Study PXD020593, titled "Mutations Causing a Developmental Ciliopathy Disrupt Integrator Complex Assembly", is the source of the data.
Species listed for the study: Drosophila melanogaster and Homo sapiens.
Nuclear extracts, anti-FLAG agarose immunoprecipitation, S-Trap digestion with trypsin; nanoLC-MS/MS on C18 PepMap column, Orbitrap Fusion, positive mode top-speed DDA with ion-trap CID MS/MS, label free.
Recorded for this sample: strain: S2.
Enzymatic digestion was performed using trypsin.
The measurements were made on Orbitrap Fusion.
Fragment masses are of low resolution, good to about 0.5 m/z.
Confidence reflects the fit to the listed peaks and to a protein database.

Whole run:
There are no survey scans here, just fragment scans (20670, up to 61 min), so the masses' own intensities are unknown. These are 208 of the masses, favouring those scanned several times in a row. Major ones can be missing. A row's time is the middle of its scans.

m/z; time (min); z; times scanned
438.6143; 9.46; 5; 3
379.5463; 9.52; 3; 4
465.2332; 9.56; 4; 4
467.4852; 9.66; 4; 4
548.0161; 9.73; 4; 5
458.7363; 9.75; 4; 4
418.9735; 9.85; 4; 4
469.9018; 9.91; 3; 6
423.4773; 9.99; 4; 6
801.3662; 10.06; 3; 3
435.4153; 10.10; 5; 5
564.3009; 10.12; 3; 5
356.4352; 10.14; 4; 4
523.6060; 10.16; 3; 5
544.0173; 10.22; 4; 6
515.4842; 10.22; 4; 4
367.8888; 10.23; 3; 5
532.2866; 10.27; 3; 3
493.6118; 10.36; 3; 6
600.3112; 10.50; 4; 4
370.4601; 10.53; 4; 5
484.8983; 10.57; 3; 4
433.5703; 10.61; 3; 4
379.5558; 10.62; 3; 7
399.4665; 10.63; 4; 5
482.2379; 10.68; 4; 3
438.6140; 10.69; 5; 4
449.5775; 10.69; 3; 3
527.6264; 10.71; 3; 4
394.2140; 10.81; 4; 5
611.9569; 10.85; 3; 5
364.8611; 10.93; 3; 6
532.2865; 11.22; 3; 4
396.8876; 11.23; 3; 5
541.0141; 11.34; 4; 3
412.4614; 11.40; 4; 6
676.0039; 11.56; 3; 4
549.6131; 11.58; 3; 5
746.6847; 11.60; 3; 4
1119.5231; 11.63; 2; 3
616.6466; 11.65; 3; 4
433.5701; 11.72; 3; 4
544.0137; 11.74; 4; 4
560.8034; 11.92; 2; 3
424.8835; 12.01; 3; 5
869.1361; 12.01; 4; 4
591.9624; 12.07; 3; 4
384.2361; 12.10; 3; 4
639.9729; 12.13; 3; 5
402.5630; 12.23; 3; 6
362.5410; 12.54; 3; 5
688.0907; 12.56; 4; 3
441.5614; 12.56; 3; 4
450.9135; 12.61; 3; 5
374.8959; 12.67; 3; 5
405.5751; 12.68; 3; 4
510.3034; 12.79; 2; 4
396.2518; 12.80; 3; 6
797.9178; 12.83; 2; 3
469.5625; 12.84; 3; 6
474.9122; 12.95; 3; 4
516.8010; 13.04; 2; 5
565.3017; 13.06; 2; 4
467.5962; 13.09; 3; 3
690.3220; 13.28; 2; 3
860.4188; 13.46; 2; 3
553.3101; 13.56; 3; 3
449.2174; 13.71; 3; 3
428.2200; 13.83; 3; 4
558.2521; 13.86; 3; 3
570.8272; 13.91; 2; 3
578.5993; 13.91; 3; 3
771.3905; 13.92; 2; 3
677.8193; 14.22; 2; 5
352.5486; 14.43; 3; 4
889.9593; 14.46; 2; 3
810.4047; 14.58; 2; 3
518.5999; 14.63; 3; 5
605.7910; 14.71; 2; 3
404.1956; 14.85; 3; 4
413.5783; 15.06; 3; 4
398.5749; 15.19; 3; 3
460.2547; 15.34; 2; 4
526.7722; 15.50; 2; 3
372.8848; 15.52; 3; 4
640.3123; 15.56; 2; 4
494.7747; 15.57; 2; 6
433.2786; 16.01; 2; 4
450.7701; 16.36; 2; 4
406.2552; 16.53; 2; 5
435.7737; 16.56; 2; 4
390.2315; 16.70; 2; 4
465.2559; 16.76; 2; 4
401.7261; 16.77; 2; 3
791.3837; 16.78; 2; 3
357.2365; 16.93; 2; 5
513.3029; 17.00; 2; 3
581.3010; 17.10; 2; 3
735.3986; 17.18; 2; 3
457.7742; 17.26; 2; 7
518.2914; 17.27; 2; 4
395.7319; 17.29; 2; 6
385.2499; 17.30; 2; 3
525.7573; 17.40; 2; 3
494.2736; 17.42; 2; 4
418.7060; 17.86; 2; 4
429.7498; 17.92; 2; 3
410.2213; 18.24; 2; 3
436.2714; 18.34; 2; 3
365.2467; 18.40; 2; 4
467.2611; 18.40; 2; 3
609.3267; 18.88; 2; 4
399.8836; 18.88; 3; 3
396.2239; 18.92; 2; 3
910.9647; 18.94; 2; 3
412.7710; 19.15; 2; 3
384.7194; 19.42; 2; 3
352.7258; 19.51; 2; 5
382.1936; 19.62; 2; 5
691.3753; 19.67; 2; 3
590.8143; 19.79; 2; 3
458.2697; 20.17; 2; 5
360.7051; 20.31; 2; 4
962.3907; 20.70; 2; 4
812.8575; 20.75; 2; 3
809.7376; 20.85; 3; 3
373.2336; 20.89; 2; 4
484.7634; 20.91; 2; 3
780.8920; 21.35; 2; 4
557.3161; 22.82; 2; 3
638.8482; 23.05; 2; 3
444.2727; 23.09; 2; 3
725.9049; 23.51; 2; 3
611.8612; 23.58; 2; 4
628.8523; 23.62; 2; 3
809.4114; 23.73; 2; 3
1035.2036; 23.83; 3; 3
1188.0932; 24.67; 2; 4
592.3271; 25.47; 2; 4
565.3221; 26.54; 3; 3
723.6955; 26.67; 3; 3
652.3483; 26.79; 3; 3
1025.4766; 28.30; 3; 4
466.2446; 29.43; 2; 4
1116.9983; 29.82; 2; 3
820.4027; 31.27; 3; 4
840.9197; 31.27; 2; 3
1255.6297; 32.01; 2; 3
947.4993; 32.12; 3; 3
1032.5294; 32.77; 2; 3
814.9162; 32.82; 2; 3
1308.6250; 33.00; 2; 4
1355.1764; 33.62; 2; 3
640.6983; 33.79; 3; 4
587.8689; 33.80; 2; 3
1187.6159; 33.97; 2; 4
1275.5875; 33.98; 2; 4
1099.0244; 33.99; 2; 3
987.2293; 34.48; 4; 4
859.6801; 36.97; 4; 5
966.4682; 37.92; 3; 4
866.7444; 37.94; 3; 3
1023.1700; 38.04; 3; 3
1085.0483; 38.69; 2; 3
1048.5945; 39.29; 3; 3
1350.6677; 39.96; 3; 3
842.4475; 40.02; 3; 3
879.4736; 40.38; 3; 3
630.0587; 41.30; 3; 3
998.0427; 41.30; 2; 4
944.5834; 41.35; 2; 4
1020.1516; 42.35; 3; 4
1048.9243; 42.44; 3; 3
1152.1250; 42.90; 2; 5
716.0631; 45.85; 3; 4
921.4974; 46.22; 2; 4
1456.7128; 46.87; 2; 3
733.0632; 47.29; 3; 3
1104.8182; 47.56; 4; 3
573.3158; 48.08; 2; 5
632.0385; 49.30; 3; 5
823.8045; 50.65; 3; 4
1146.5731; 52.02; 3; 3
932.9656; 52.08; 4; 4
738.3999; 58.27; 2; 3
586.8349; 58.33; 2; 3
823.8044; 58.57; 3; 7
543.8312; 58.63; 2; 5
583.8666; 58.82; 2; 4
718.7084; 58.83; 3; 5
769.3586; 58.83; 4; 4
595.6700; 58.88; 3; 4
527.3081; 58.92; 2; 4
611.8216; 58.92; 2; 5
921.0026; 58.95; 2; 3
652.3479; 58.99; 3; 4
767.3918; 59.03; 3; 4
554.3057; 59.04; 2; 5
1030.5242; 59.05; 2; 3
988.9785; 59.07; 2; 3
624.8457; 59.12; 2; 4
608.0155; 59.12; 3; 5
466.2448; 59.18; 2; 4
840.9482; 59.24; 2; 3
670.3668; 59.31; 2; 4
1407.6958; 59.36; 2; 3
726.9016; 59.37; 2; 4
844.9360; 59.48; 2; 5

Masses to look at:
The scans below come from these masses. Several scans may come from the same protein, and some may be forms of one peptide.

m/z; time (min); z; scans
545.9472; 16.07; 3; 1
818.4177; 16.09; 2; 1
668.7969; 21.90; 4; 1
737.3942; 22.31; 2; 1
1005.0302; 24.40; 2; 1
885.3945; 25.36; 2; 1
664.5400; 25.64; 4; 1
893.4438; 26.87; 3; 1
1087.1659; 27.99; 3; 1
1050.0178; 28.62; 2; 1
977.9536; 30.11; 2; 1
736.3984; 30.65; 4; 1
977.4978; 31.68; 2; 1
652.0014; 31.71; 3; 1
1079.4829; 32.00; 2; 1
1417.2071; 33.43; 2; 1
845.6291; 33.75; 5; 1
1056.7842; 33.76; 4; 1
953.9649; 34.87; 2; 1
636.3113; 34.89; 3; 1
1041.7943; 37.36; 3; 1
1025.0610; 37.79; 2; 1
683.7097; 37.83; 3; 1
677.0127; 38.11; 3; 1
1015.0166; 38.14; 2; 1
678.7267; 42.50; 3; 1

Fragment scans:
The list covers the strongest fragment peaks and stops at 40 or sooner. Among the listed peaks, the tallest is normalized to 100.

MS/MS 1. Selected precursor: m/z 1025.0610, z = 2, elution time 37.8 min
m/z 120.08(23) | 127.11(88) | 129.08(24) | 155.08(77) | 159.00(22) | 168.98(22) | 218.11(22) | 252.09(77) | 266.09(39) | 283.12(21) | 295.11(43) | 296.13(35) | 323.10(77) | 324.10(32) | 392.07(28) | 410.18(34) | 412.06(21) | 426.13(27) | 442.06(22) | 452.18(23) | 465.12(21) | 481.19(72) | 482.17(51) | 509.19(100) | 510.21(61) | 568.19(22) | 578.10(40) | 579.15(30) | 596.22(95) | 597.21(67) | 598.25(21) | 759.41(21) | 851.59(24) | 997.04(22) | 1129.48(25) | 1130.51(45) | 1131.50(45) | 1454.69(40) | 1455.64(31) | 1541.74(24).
Peak labels:
y2	218.11
y7	759.41
y10	1130.51
y18++	997.04
b2	155.08
b3	252.09
b4	323.10
b5	509.19
b6	596.22
y1-H2O	129.08
a2	127.11
a4	295.11
a5	481.19
a6	568.19
immonium W	159.00
Best match: GPPAWSPLIANWSLELVAK, 0.99
Source protein: Integrator complex subunit 5 (omd, Q9VFS6)

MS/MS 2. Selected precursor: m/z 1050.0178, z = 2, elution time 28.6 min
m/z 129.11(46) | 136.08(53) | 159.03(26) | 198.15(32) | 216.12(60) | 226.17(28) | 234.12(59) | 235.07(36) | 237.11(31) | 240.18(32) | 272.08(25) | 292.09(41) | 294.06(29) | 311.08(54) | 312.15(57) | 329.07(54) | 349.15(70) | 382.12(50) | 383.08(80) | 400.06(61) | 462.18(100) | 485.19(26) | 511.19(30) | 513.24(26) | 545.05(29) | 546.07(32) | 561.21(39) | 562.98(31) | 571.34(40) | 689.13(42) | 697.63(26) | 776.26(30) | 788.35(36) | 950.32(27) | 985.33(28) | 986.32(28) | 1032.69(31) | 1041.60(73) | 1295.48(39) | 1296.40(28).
Peak labels:
y2	234.12
y3	349.15
y4	462.18
y5	561.21
y6	689.13
y8	950.32
y11	1295.48
b2	216.12
b3	329.07
b4	400.06
b5	562.98
y1-H2O	129.11
b3-H2O	311.08
b3-NH3	312.15
b4-H2O	382.12
b4-NH3	383.08
b5-H2O	545.05
b5-NH3	546.07
immonium Y	136.08
y11 iso1	1296.40
Best match: QSLAYQLSEENFQVLDSK, 0.99
Source protein: POC1 centriolar protein homolog (Poc1, Q9VU65)

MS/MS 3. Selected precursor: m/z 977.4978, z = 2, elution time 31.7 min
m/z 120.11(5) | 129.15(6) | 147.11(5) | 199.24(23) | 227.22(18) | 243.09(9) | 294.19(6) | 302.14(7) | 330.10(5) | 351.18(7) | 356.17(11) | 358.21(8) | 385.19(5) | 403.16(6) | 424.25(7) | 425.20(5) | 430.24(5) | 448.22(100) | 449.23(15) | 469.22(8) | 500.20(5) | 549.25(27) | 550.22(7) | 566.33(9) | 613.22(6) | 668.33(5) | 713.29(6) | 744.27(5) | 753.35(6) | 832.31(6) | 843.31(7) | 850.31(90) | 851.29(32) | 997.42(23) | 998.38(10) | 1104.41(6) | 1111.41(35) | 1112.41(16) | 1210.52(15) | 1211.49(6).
Peak labels:
y1	147.11
y2	294.19
y3	351.18
y4	448.22
y5	549.25
y7	753.35
y8	850.31
y9	997.42
y10	1111.41
y11	1210.52
b2	227.22
b5	469.22
b7	613.22
b8	744.27
b9	843.31
b11	1104.41
y1-H2O	129.15
y4-H2O	430.24
y8-H2O	832.31
a2	199.24
immonium F	120.11
y4 iso1	449.23
y5 iso1	550.22
y8 iso1	851.29
y9 iso1	998.38
y10 iso1	1112.41
y11 iso1	1211.49
Best match: LLGGQSGMVNFPGFTPGFK, 0.99
Source protein: Integrator complex subunit 5 (omd, Q9VFS6)

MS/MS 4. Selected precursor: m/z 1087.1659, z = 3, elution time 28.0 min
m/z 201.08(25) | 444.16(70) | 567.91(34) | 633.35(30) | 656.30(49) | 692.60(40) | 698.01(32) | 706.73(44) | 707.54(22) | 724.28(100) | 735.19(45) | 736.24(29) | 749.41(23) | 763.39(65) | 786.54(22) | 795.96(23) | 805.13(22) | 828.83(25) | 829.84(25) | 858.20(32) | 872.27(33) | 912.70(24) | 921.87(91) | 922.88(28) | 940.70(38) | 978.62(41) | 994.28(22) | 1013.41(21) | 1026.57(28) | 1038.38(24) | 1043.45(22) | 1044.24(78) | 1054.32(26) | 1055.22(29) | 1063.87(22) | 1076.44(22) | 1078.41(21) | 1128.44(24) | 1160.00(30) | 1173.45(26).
Peak labels:
y4	444.16
y6	656.30
y8	872.27
y11	1173.45
y19++	1063.87
b2	201.08
b10++	567.91
b11++	633.35
b12++	706.73
b13++	763.39
b14++	828.83
b16++	921.87
b17++	978.62
b18++ or y10	1044.24
b20-NH3++ or b20-H2O++	1128.44
Best match: LSTLGPHYHQMFIMGELMEGDSEPDPTAR, 0.90
Source protein: Integrator complex subunit 5 (omd, Q9VFS6)

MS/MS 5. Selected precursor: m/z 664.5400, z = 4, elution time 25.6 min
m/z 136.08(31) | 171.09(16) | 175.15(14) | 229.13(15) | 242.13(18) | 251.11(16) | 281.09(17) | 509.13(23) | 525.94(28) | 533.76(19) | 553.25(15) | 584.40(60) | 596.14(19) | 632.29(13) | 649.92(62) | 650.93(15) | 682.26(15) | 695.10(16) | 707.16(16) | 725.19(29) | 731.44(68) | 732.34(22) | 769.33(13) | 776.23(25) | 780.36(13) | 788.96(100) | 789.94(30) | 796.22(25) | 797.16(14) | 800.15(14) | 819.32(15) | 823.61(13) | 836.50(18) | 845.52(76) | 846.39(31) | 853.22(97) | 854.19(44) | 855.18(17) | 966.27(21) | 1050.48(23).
Peak labels:
y1	175.15
y4	553.25
y5	682.26
y6	819.32
y8++	533.76
y9++	584.40
y10++	649.92
y11++	731.44
y12++	788.96
y13++	845.52
b2	281.09
b4	509.13
b5	596.14
b6	725.19
b7	796.22
b8	853.22
y13-H2O++	836.50
b6-H2O	707.16
b9 or y16++	966.27
immonium Y	136.08
b7 iso1	797.16
b8 iso1	854.19
Best match: C[Pyro-carbamidomethyl]HLDSEAGILDYMTSC[Carbamidomethyl]HEQHLR, 0.75
Source protein: Integrator complex subunit 5 (omd, Q9VFS6), if the peptide is right

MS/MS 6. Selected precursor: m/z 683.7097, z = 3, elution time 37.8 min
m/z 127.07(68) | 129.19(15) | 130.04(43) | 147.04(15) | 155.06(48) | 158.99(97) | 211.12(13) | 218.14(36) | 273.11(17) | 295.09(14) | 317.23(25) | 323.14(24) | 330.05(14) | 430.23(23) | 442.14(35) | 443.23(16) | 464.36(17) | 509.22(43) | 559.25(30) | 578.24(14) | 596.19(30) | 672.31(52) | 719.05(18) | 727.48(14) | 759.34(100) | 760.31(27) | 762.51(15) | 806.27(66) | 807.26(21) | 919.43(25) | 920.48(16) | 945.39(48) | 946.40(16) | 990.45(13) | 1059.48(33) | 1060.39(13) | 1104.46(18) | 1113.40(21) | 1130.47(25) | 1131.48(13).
Same neutral mass as scan 1, at another charge and at about the same time. The peaks in common include that scan's b2, b4, b5, b6, y2, y7 and y10.
Peak labels:
y1	147.04
y2	218.14
y3	317.23
y4	430.23
y5	559.25
y6	672.31
y7	759.34
y8	945.39
y9	1059.48
y10	1130.47
y13++	727.48
b2	155.06
b4	323.14
b5	509.22
b6	596.19
b8	806.27
b9	919.43
b10	990.45
b11	1104.46
y1-NH3	130.04
b6-H2O	578.24
a2	127.07
a4	295.09
immonium W	158.99
y7 iso1	760.31
b8 iso1	807.26
b9 iso1	920.48
y8 iso1	946.40
y9 iso1	1060.39
y10 iso1	1131.48
Best match: GPPAWSPLIANWSLELVAK, 0.99
Source protein: Integrator complex subunit 5 (omd, Q9VFS6)

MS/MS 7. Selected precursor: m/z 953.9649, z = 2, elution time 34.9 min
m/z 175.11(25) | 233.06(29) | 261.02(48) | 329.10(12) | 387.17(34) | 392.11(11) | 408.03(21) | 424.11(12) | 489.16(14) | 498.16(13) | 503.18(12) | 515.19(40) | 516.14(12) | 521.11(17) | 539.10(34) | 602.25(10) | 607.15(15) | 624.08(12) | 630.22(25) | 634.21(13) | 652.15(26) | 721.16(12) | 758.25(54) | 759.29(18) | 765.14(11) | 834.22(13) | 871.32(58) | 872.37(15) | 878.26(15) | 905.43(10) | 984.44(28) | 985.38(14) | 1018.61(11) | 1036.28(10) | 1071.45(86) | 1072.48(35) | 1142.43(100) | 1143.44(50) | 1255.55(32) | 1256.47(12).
Peak labels:
y1	175.11
y3	387.17
y4	515.19
y5	630.22
y6	758.25
y7	871.32
y8	984.44
y9	1071.45
y10	1142.43
y11	1255.55
b2	261.02
b3	424.11
b4	539.10
b5	652.15
b6	765.14
b9	1036.28
y4-NH3	498.16
b4-H2O	521.11
b5-H2O	634.21
a2	233.06
y4 iso1	516.14
y6 iso1	759.29
y7 iso1	872.37
y8 iso1	985.38
y9 iso1	1072.48
y10 iso1	1143.44
y11 iso1	1256.47
Best match: MEYDLLASLIQDQPDR, 0.99
Source protein: THO complex protein 7 (thoc7, Q8IRJ8)

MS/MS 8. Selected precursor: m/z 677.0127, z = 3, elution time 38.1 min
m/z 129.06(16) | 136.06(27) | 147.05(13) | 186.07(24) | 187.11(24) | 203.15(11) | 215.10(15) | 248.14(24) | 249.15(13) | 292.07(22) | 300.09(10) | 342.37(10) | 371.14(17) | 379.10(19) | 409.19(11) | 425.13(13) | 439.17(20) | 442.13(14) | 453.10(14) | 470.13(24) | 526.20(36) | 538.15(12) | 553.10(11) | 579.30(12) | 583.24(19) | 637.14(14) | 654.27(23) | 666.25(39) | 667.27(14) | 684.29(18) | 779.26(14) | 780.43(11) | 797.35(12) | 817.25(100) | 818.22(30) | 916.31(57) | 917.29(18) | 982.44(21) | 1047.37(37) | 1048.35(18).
Peak labels:
y1	147.05
y2	248.14
y3	379.10
y4	526.20
y5	654.27
y6	817.25
y6++	409.19
y7	916.31
y8	1047.37
b3	186.07
b5	371.14
b6	470.13
b7	583.24
b8	684.29
b9	797.35
b11	982.44
y9-H2O++	579.30
b6-NH3	453.10
b8-H2O	666.25
a6	442.13
b2 or y1-H2O	129.06
immonium Y	136.06
y6 iso1	818.22
y7 iso1	917.29
y8 iso1	1048.35
Best match: AGGGQVLTIGQMVYQFMTK, 0.99
Source protein: Pre-mRNA-splicing factor 38 (Dmel\CG1622, Q9VYE9)

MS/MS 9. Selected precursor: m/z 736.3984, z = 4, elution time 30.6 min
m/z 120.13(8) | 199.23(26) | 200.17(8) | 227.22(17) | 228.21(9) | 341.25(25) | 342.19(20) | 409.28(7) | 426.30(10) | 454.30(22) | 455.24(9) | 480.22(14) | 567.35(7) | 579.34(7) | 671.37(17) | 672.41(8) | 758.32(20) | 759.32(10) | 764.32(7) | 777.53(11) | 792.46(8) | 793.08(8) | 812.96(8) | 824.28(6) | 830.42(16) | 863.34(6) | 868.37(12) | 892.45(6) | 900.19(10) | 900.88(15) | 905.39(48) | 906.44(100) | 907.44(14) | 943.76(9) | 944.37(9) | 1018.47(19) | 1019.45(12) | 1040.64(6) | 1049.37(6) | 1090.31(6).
Peak labels:
y3	409.28
y4	480.22
y5	579.34
y7	764.32
y8	863.34
y10	1049.37
y22+++	792.46
y25+++	906.44
b2	227.22
b19++	1040.64
b20++	1090.31
b8-H2O	892.45
a2	199.23
y16++ or y23+++	830.42
immonium F	120.13
Best match: ILDLLEGRPIYTLTGHTDAVNAVAFSR, 0.99
Source protein: POC1 centriolar protein homolog (Poc1, Q9VU65)

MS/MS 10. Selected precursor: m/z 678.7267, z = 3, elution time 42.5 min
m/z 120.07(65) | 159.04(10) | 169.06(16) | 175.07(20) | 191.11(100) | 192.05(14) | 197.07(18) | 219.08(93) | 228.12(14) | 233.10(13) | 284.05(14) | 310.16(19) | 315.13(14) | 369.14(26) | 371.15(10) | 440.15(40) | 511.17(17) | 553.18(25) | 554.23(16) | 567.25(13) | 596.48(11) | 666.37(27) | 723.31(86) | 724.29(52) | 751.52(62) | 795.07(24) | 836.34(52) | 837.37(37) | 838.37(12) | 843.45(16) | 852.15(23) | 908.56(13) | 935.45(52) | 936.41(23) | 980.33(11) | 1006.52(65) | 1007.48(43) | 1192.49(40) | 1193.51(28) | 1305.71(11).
Peak labels:
y1	175.07
y3	369.14
y4	440.15
y5	553.18
y6	666.37
y7	723.31
y8	836.34
y9	935.45
y10	1006.52
y11	1192.49
y12	1305.71
y14++	751.52
y15++	795.07
y16++	852.15
y17++	908.56
b2	219.08
b3-NH3	315.13
a2	191.11
y16-NH3++ or y16-H2O++	843.45
immonium F	120.07
immonium W	159.04
y7 iso1	724.29
y9 iso1	936.41
y10 iso1	1007.48
y11 iso1	1193.51
Best match: AFINSPVLWAVLGLIAGHR, 0.99
Source protein: Integrator complex subunit 5 (omd, Q9VFS6)

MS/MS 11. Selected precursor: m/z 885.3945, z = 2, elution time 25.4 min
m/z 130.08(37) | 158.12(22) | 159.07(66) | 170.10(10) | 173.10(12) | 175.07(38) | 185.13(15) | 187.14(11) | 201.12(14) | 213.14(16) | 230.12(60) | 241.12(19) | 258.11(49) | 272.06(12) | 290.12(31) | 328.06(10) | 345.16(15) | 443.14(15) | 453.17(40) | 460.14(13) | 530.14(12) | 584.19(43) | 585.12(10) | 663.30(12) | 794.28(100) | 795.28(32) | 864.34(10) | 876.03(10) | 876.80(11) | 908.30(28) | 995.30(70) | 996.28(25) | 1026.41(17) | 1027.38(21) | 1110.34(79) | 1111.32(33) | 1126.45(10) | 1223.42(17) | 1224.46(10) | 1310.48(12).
Peak labels:
y1	175.07
y2	290.12
y3	453.17
y4	584.19
y6	794.28
y7	908.30
y8	995.30
y9	1110.34
y10	1223.42
y11	1310.48
b2	258.11
b3	345.16
b4	460.14
y1-NH3	158.12
y2-H2O	272.06
b3-NH3	328.06
b4-NH3	443.14
b5-NH3	530.14
a2	230.12
y4 iso1	585.12
y6 iso1	795.28
y8 iso1	996.28
y9 iso1	1111.32
y10 iso1	1224.46
Best match: WASDSLDSNPIMYDR, 0.99
Source protein: THO complex protein 7 (thoc7, Q8IRJ8)

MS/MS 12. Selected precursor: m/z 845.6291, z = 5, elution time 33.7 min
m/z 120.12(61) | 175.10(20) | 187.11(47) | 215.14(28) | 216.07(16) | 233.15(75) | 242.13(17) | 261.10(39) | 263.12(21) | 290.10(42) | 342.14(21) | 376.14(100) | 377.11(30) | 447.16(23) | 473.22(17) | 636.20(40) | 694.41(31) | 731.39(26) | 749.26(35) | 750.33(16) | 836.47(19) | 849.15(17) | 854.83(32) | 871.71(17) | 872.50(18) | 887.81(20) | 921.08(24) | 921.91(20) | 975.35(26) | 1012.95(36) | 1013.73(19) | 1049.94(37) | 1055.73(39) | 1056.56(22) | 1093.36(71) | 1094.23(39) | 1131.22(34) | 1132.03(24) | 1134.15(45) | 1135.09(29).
Peak labels:
y1	175.10
y2	290.10
y6	636.20
y7	749.26
y13++	694.41
y15++	836.47
y21++	1134.15
y24+++	854.83
y25+++	887.81
y26+++	921.08
y27+++	975.35
y28+++	1012.95
y29+++	1055.73
y30+++	1093.36
y31+++	1131.22
b2	261.10
b3	376.14
a2	233.15
a4	447.16
immonium F	120.12
b3 iso1	377.11
y7 iso1	750.33
Best match: IFDVSGSQLLQLYVVHSAPVNDVAFHPSGHFLLSGSDDR, 0.90
Source protein: POC1 centriolar protein homolog (Poc1, Q9VU65)

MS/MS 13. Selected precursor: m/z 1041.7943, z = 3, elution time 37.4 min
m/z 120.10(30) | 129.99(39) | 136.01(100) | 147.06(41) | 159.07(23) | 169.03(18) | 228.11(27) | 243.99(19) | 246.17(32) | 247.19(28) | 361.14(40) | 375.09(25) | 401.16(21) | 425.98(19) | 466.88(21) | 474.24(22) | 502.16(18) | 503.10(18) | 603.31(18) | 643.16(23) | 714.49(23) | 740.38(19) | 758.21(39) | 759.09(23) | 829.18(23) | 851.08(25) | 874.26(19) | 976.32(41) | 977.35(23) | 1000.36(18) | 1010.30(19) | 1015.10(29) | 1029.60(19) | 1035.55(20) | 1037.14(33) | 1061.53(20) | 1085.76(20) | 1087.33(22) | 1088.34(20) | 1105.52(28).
Peak labels:
y1	147.06
y2	246.17
y3	361.14
y4	474.24
y5	603.31
y8	976.32
b16++	1010.30
y1-NH3	129.99
y2-H2O	228.11
y9-NH3	1087.33
b3-H2O	375.09
immonium Y	136.01
immonium W	159.07
y8 iso1	977.35
Best match: YTQPPGDLYDWYEDYLQDEEEIDVK, 0.90
Source protein: Pre-mRNA-splicing factor 38 (Dmel\CG1622, Q9VYE9)

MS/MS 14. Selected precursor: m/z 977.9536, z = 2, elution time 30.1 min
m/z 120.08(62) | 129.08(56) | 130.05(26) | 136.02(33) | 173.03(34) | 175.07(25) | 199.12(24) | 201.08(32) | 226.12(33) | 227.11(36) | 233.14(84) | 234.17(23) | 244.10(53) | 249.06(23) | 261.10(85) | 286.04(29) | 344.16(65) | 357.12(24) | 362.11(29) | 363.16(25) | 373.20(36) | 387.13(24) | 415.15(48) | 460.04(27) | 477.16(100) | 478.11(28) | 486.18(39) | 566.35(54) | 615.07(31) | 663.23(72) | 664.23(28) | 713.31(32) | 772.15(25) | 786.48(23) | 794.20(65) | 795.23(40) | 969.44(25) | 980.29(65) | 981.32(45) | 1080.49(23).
Peak labels:
y4	477.16
y5	663.23
y6	794.20
y7	980.29
b3	362.11
y1-H2O	129.08
b3-H2O	344.16
b4-H2O	415.15
b5-H2O	486.18
a2	233.14
y2 or b2	261.10
immonium F	120.08
y4 iso1	478.11
y5 iso1	664.23
y6 iso1	795.23
y7 iso1	981.32
Best match: LFTAAEGGEVWMWSENK, 0.90
Source protein: FI09332p (CG7671-RA, B5RJQ1)

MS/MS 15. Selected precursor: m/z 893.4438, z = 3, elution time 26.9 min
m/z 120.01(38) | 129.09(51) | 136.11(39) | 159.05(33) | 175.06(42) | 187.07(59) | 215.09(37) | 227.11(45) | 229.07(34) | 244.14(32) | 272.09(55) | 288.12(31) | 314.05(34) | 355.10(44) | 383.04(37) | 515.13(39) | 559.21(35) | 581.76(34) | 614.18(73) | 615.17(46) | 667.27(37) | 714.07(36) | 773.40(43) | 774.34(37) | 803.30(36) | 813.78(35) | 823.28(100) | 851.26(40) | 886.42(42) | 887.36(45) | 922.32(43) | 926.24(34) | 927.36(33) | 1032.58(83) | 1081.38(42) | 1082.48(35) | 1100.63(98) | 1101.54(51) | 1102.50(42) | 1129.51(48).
Peak labels: no assignments
Best match: unassigned

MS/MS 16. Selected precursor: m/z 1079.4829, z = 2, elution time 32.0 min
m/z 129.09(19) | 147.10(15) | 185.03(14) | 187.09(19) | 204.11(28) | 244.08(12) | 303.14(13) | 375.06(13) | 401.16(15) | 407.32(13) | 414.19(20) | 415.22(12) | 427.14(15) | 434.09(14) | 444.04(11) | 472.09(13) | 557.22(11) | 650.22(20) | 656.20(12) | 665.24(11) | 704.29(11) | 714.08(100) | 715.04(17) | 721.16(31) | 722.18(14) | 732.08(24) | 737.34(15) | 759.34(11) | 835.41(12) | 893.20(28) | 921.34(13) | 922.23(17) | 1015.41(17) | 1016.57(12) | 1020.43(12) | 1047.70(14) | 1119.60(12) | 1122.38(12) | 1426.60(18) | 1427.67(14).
Peak labels:
y1	147.10
y2	204.11
y3	303.14
y4	434.09
y6	650.22
y7	721.16
y9	921.34
y1-H2O	129.09
y2-NH3	187.09
y7-NH3	704.29
b2-H2O	185.03
b6-H2O	427.14
b9-H2O	656.20
y7 iso1	722.18
Best match: DSAGGGGGDFSESLSIASEMVGK, 0.90
Source protein: RNA helicase (Dmel\CG7878, Q7K4L8)

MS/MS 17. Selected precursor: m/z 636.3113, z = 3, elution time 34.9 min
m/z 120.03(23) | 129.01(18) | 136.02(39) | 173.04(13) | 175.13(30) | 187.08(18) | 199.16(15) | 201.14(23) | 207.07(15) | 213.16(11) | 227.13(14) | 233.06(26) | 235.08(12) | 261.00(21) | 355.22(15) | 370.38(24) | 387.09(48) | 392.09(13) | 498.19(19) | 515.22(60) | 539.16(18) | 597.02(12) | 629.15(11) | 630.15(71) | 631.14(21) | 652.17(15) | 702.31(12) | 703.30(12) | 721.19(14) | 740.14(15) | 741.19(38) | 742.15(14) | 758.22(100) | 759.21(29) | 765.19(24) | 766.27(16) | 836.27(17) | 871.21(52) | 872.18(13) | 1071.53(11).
The same neutral mass as scan 7, at another charge and at about the same time. Shared peaks include scan 7's b6, y1, y3, y4, y5, y6, y7 and y9.
Peak labels:
y1	175.13
y3	387.09
y4	515.22
y5	630.15
y6	758.22
y7	871.21
y9	1071.53
b2	261.00
b4	539.16
b5	652.17
b6	765.19
b7	836.27
y4-NH3	498.19
y6-H2O	740.14
y6-NH3	741.19
a2	233.06
immonium Y	136.02
y5 iso1	631.14
y6-NH3 iso1	742.15
y6 iso1	759.21
y7 iso1	872.18
Best match: MEYDLLASLIQDQPDR, 0.99
Source protein: THO complex protein 7 (thoc7, Q8IRJ8)

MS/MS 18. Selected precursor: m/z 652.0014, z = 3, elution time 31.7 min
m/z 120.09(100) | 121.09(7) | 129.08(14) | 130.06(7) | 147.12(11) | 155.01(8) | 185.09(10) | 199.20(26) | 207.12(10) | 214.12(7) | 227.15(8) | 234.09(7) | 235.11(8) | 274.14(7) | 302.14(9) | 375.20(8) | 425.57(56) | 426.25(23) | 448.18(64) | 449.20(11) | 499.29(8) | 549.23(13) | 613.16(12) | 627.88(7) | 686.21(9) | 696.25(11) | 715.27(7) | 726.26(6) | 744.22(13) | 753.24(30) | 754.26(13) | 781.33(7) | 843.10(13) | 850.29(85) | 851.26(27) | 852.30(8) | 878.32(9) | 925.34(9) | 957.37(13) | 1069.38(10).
Same neutral mass as scan 3, in a different charge state and at about the same time. Shared peaks include scan 3's b2, b7, b8, y1, y4, y5, y7 and y8.
Peak labels:
y1	147.12
y4	448.18
y5	549.23
y6	696.25
y7	753.24
y8	850.29
y8++	425.57
y9++	499.29
b2	227.15
b5++	235.11
b7	613.16
b8	744.22
b10	957.37
y1-H2O	129.08
b8-H2O	726.26
immonium F	120.09
y4 iso1	449.20
y7 iso1	754.26
y8 iso1	851.26
Best match: LLGGQSGMVNFPGFTPGFK, 0.99
Source protein: Integrator complex subunit 5 (omd, Q9VFS6)

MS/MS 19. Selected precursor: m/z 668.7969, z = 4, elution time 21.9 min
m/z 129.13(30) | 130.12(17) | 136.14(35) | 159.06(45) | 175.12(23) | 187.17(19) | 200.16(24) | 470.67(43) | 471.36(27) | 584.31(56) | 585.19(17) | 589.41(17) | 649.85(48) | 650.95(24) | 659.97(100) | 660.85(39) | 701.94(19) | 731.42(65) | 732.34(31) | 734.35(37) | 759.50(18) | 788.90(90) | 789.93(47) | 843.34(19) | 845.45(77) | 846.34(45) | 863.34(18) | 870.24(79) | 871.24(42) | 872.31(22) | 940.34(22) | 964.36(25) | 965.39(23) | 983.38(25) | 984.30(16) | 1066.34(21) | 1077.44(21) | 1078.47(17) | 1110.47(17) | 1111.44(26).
Peak labels:
y1	175.12
y8	1066.34
y9++	584.31
y10++	649.85
y11++	731.42
y12++	788.90
y13++	845.45
b8	870.24
b9	983.38
immonium Y	136.14
b8 iso1	871.24
b9 iso1	984.30
Best match: C[Carbamidomethyl]HLDSEAGILDYMTSC[Carbamidomethyl]HEQHLR, 0.90
Source protein: Integrator complex subunit 5 (omd, Q9VFS6)

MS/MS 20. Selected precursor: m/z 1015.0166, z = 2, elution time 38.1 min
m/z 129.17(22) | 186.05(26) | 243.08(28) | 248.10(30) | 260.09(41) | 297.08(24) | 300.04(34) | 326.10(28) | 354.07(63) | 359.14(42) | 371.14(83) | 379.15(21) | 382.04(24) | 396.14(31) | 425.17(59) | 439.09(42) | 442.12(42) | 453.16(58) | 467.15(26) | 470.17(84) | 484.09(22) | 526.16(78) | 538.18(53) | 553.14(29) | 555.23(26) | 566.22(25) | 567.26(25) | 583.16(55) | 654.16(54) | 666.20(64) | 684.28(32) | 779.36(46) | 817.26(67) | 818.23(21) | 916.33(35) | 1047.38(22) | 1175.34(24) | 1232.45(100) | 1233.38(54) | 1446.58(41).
The same neutral mass as scan 8, at another charge and at about the same time. Recurring here: scan 8's b8, y2, y3, y4, y5, y6, y7 and y8.
Peak labels:
y2	248.10
y3	379.15
y4	526.16
y5	654.16
y6	817.26
y7	916.33
y8	1047.38
y9	1175.34
y10	1232.45
y12	1446.58
b3	186.05
b4	243.08
b5	371.14
b6	470.17
b7	583.16
b8	684.28
b5-NH3	354.07
b6-NH3	453.16
b7-NH3	566.22
b8-H2O	666.20
b9-H2O	779.36
a6	442.12
a7	555.23
y6 iso1	818.23
y10 iso1	1233.38
Best match: AGGGQVLTIGQMVYQFMTK, 0.99
Source protein: Pre-mRNA-splicing factor 38 (Dmel\CG1622, Q9VYE9)

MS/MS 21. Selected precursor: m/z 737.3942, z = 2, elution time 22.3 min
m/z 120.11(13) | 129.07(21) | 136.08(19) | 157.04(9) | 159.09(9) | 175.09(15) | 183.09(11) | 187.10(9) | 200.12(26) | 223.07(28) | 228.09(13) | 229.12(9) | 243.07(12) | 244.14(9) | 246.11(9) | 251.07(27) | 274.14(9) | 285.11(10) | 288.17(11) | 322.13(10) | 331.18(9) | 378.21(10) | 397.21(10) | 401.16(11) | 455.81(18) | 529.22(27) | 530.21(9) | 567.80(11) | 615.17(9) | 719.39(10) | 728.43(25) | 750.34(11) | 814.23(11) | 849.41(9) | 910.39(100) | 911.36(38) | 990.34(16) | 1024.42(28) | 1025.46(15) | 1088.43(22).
Peak labels:
y1	175.09
y2	288.17
y3	401.16
y5	529.22
y9	910.39
y9++	455.81
y10	1024.42
b2	251.07
b3	322.13
y1-H2O	157.04
b8-H2O	814.23
a2	223.07
parent-H2O++	728.43
immonium Y	136.08
y5 iso1	530.21
y9 iso1	911.36
y10 iso1	1025.46
Best match: SYAQNPNGIGALIR, 0.99
Source protein: Integrator complex subunit 5 (omd, Q9VFS6)

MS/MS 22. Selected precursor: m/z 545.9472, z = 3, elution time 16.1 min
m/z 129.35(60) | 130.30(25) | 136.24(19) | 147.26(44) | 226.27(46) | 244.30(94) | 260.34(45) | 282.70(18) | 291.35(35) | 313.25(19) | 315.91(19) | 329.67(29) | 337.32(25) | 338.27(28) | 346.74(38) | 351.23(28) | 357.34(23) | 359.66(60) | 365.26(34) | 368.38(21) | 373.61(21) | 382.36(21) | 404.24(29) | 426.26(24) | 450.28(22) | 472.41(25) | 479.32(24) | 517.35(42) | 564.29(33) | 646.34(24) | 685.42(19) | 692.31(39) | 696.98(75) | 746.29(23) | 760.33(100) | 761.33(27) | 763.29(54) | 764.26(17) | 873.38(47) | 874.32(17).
Peak labels:
y1	147.26
y2	244.30
y3	357.34
y4	517.35
y5	646.34
y6	760.33
y7	873.38
b3	337.32
b4	450.28
b5	564.29
b5++	282.70
b6	692.31
b6++	346.74
b7	763.29
b7++	382.36
b12++	696.98
y6 iso1	761.33
b7 iso1	764.26
y7 iso1	874.32
Best match: AQHLNQALNEC[Carbamidomethyl]LPK, 0.99
Source protein: Integrator complex subunit 5 (omd, Q9VFS6)

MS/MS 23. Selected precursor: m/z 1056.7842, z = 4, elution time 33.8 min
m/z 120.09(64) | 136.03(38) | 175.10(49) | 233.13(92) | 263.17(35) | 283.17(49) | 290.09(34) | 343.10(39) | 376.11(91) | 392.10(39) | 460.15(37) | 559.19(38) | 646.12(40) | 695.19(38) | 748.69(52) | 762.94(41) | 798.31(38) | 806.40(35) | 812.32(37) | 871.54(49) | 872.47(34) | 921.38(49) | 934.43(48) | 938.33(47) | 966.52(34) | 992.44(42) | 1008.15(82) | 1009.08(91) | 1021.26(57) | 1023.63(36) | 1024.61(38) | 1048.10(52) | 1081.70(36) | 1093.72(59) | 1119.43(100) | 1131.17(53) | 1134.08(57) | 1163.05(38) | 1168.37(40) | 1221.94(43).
The same neutral mass as scan 12, at another charge and at about the same time. The peaks in common include that scan's b3, y1, y2, y21++ and y31+++.
Peak labels:
y1	175.10
y2	290.09
y14++	762.94
y21++	1134.08
y31+++	1131.17
y34+++	1221.94
b3	376.11
b28+++	1008.15
a2	233.13
immonium F	120.09
immonium Y	136.03
Best match: IFDVSGSQLLQLYVVHSAPVNDVAFHPSGHFLLSGSDDR, 0.90
Source protein: POC1 centriolar protein homolog (Poc1, Q9VU65)

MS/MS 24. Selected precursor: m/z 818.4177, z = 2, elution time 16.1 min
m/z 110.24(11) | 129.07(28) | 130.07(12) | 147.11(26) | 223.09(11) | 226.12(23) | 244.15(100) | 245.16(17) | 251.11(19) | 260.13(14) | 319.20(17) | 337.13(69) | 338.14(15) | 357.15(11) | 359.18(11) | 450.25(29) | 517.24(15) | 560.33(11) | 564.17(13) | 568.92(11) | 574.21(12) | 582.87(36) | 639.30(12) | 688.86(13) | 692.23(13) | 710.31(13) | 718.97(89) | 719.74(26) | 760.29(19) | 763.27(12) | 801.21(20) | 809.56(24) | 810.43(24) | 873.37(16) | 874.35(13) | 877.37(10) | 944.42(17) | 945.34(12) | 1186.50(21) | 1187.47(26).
Same neutral mass as scan 22, in a different charge state and at about the same time. The peaks in common include that scan's b6, b7, y1, y2, y3, y4, y6 and y7.
Peak labels:
y1	147.11
y2	244.15
y3	357.15
y4	517.24
y6	760.29
y7	873.37
y8	944.42
y10	1186.50
y12++	718.97
b3	337.13
b4	450.25
b5	564.17
b6	692.23
b7	763.27
b10++	560.33
y1-H2O	129.07
y2-H2O	226.12
b3-H2O	319.20
parent-H2O++	809.56
y8 iso1	945.34
Best match: AQHLNQALNEC[Carbamidomethyl]LPK, 0.99
Source protein: Integrator complex subunit 5 (omd, Q9VFS6)

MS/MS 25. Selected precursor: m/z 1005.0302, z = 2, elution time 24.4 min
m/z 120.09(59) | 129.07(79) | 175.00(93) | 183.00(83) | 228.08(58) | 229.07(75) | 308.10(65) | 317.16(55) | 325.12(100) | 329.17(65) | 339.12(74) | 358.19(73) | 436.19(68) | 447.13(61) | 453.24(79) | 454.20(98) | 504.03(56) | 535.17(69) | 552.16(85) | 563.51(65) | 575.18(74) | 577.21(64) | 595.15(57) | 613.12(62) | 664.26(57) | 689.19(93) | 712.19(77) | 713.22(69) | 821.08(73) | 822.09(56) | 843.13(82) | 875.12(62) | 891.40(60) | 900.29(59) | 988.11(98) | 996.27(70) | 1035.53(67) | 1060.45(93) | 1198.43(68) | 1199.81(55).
Peak labels:
y12	1198.43
y16++	843.13
b3	325.12
b4	453.24
b5	552.16
b6	712.19
y1-H2O	129.07
y2-H2O	228.08
b3-NH3	308.10
b5-NH3	535.17
parent-H2O++	996.27
Best match: NPIQVC[Carbamidomethyl]VGSLDLAATHSVK, 0.90
Source protein: RNA helicase (Dmel\CG7878, Q7K4L8)

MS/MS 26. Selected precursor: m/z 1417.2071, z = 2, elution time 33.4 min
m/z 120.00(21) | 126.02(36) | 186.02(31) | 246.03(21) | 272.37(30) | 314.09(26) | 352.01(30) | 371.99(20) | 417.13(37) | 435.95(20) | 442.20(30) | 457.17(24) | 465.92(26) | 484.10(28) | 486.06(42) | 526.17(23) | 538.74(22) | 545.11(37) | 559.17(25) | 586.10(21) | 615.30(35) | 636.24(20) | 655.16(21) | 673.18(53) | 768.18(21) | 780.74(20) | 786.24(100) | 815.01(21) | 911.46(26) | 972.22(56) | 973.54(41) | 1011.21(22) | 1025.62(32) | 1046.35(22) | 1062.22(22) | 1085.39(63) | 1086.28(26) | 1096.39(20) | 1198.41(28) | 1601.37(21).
Peak labels:
y2	246.03
y5	559.17
y8	972.22
y9	1085.39
y10	1198.41
b4	417.13
b6	545.11
b7	673.18
b7-H2O or y6-NH3	655.16
b8-H2O or y7-H2O	768.18
y7 or b8	786.24
y9 iso1	1086.28
Best match: FGPDGAQIATSSTDSTVILWNLNQAAR, 0.90
Source protein: POC1 centriolar protein homolog (Poc1, Q9VU65)

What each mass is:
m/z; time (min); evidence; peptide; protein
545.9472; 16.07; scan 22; AQHLNQALNEC[Carbamidomethyl]LPK; omd
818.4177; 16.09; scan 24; AQHLNQALNEC[Carbamidomethyl]LPK; omd
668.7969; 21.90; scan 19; C[Carbamidomethyl]HLDSEAGILDYMTSC[Carbamidomethyl]HEQHLR; omd
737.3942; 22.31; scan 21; SYAQNPNGIGALIR; omd
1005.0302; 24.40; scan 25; NPIQVC[Carbamidomethyl]VGSLDLAATHSVK; RNA helicase (Q7K4L8)
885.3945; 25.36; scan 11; WASDSLDSNPIMYDR; thoc7
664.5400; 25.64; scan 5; C[Pyro-carbamidomethyl]HLDSEAGILDYMTSC[Carbamidomethyl]HEQHLR (uncertain); omd, if the peptide is right
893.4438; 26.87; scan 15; unlabelled; -
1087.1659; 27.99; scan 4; LSTLGPHYHQMFIMGELMEGDSEPDPTAR; omd
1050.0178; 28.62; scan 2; QSLAYQLSEENFQVLDSK; Poc1
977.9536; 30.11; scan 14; LFTAAEGGEVWMWSENK; FI09332p (B5RJQ1)
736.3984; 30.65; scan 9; ILDLLEGRPIYTLTGHTDAVNAVAFSR; Poc1
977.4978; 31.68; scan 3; LLGGQSGMVNFPGFTPGFK; omd
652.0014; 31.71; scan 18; LLGGQSGMVNFPGFTPGFK; omd
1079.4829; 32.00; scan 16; DSAGGGGGDFSESLSIASEMVGK; RNA helicase (Q7K4L8)
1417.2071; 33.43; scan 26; FGPDGAQIATSSTDSTVILWNLNQAAR; Poc1
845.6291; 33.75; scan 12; IFDVSGSQLLQLYVVHSAPVNDVAFHPSGHFLLSGSDDR; Poc1
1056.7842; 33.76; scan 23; IFDVSGSQLLQLYVVHSAPVNDVAFHPSGHFLLSGSDDR; Poc1
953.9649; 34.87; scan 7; MEYDLLASLIQDQPDR; thoc7
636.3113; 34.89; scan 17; MEYDLLASLIQDQPDR; thoc7
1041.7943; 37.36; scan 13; YTQPPGDLYDWYEDYLQDEEEIDVK; Pre-mRNA-splicing factor 38 (Q9VYE9)
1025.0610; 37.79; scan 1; GPPAWSPLIANWSLELVAK; omd
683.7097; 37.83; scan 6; GPPAWSPLIANWSLELVAK; omd
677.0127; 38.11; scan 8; AGGGQVLTIGQMVYQFMTK; Pre-mRNA-splicing factor 38 (Q9VYE9)
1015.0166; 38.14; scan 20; AGGGQVLTIGQMVYQFMTK; Pre-mRNA-splicing factor 38 (Q9VYE9)
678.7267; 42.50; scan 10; AFINSPVLWAVLGLIAGHR; omd

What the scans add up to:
- Scans 1, 3, 4, 6, 10, 18, 19, 21, 22 and 24: 7 peptides of Integrator complex subunit 5 (omd, Q9VFS6). These scans cover residues 114-132, 227-248, 428-460, 511-524, 810-828 and 959-987 of its 994 residues. Scan 5 may belong here too.
- Scans 2, 9, 12, 23 and 26: 4 peptides of POC1 centriolar protein homolog (Poc1, Q9VU65). These scans cover residues 26-52, 212-250, 254-280 and 349-366 of its 391 residues.
- Scans 7, 11 and 17: 2 peptides of THO complex protein 7 (thoc7, Q8IRJ8). These scans cover residues 54-68 and 133-148 of its 288 residues.
- Scans 8, 13 and 20: 2 peptides of Pre-mRNA-splicing factor 38 (Dmel\CG1622, Q9VYE9). These scans cover residues 144-187 of its 398 residues.
- Scans 16 and 25: 2 peptides of RNA helicase (Dmel\CG7878, Q7K4L8). These scans cover residues 82-104 and 485-503 of its 703 residues.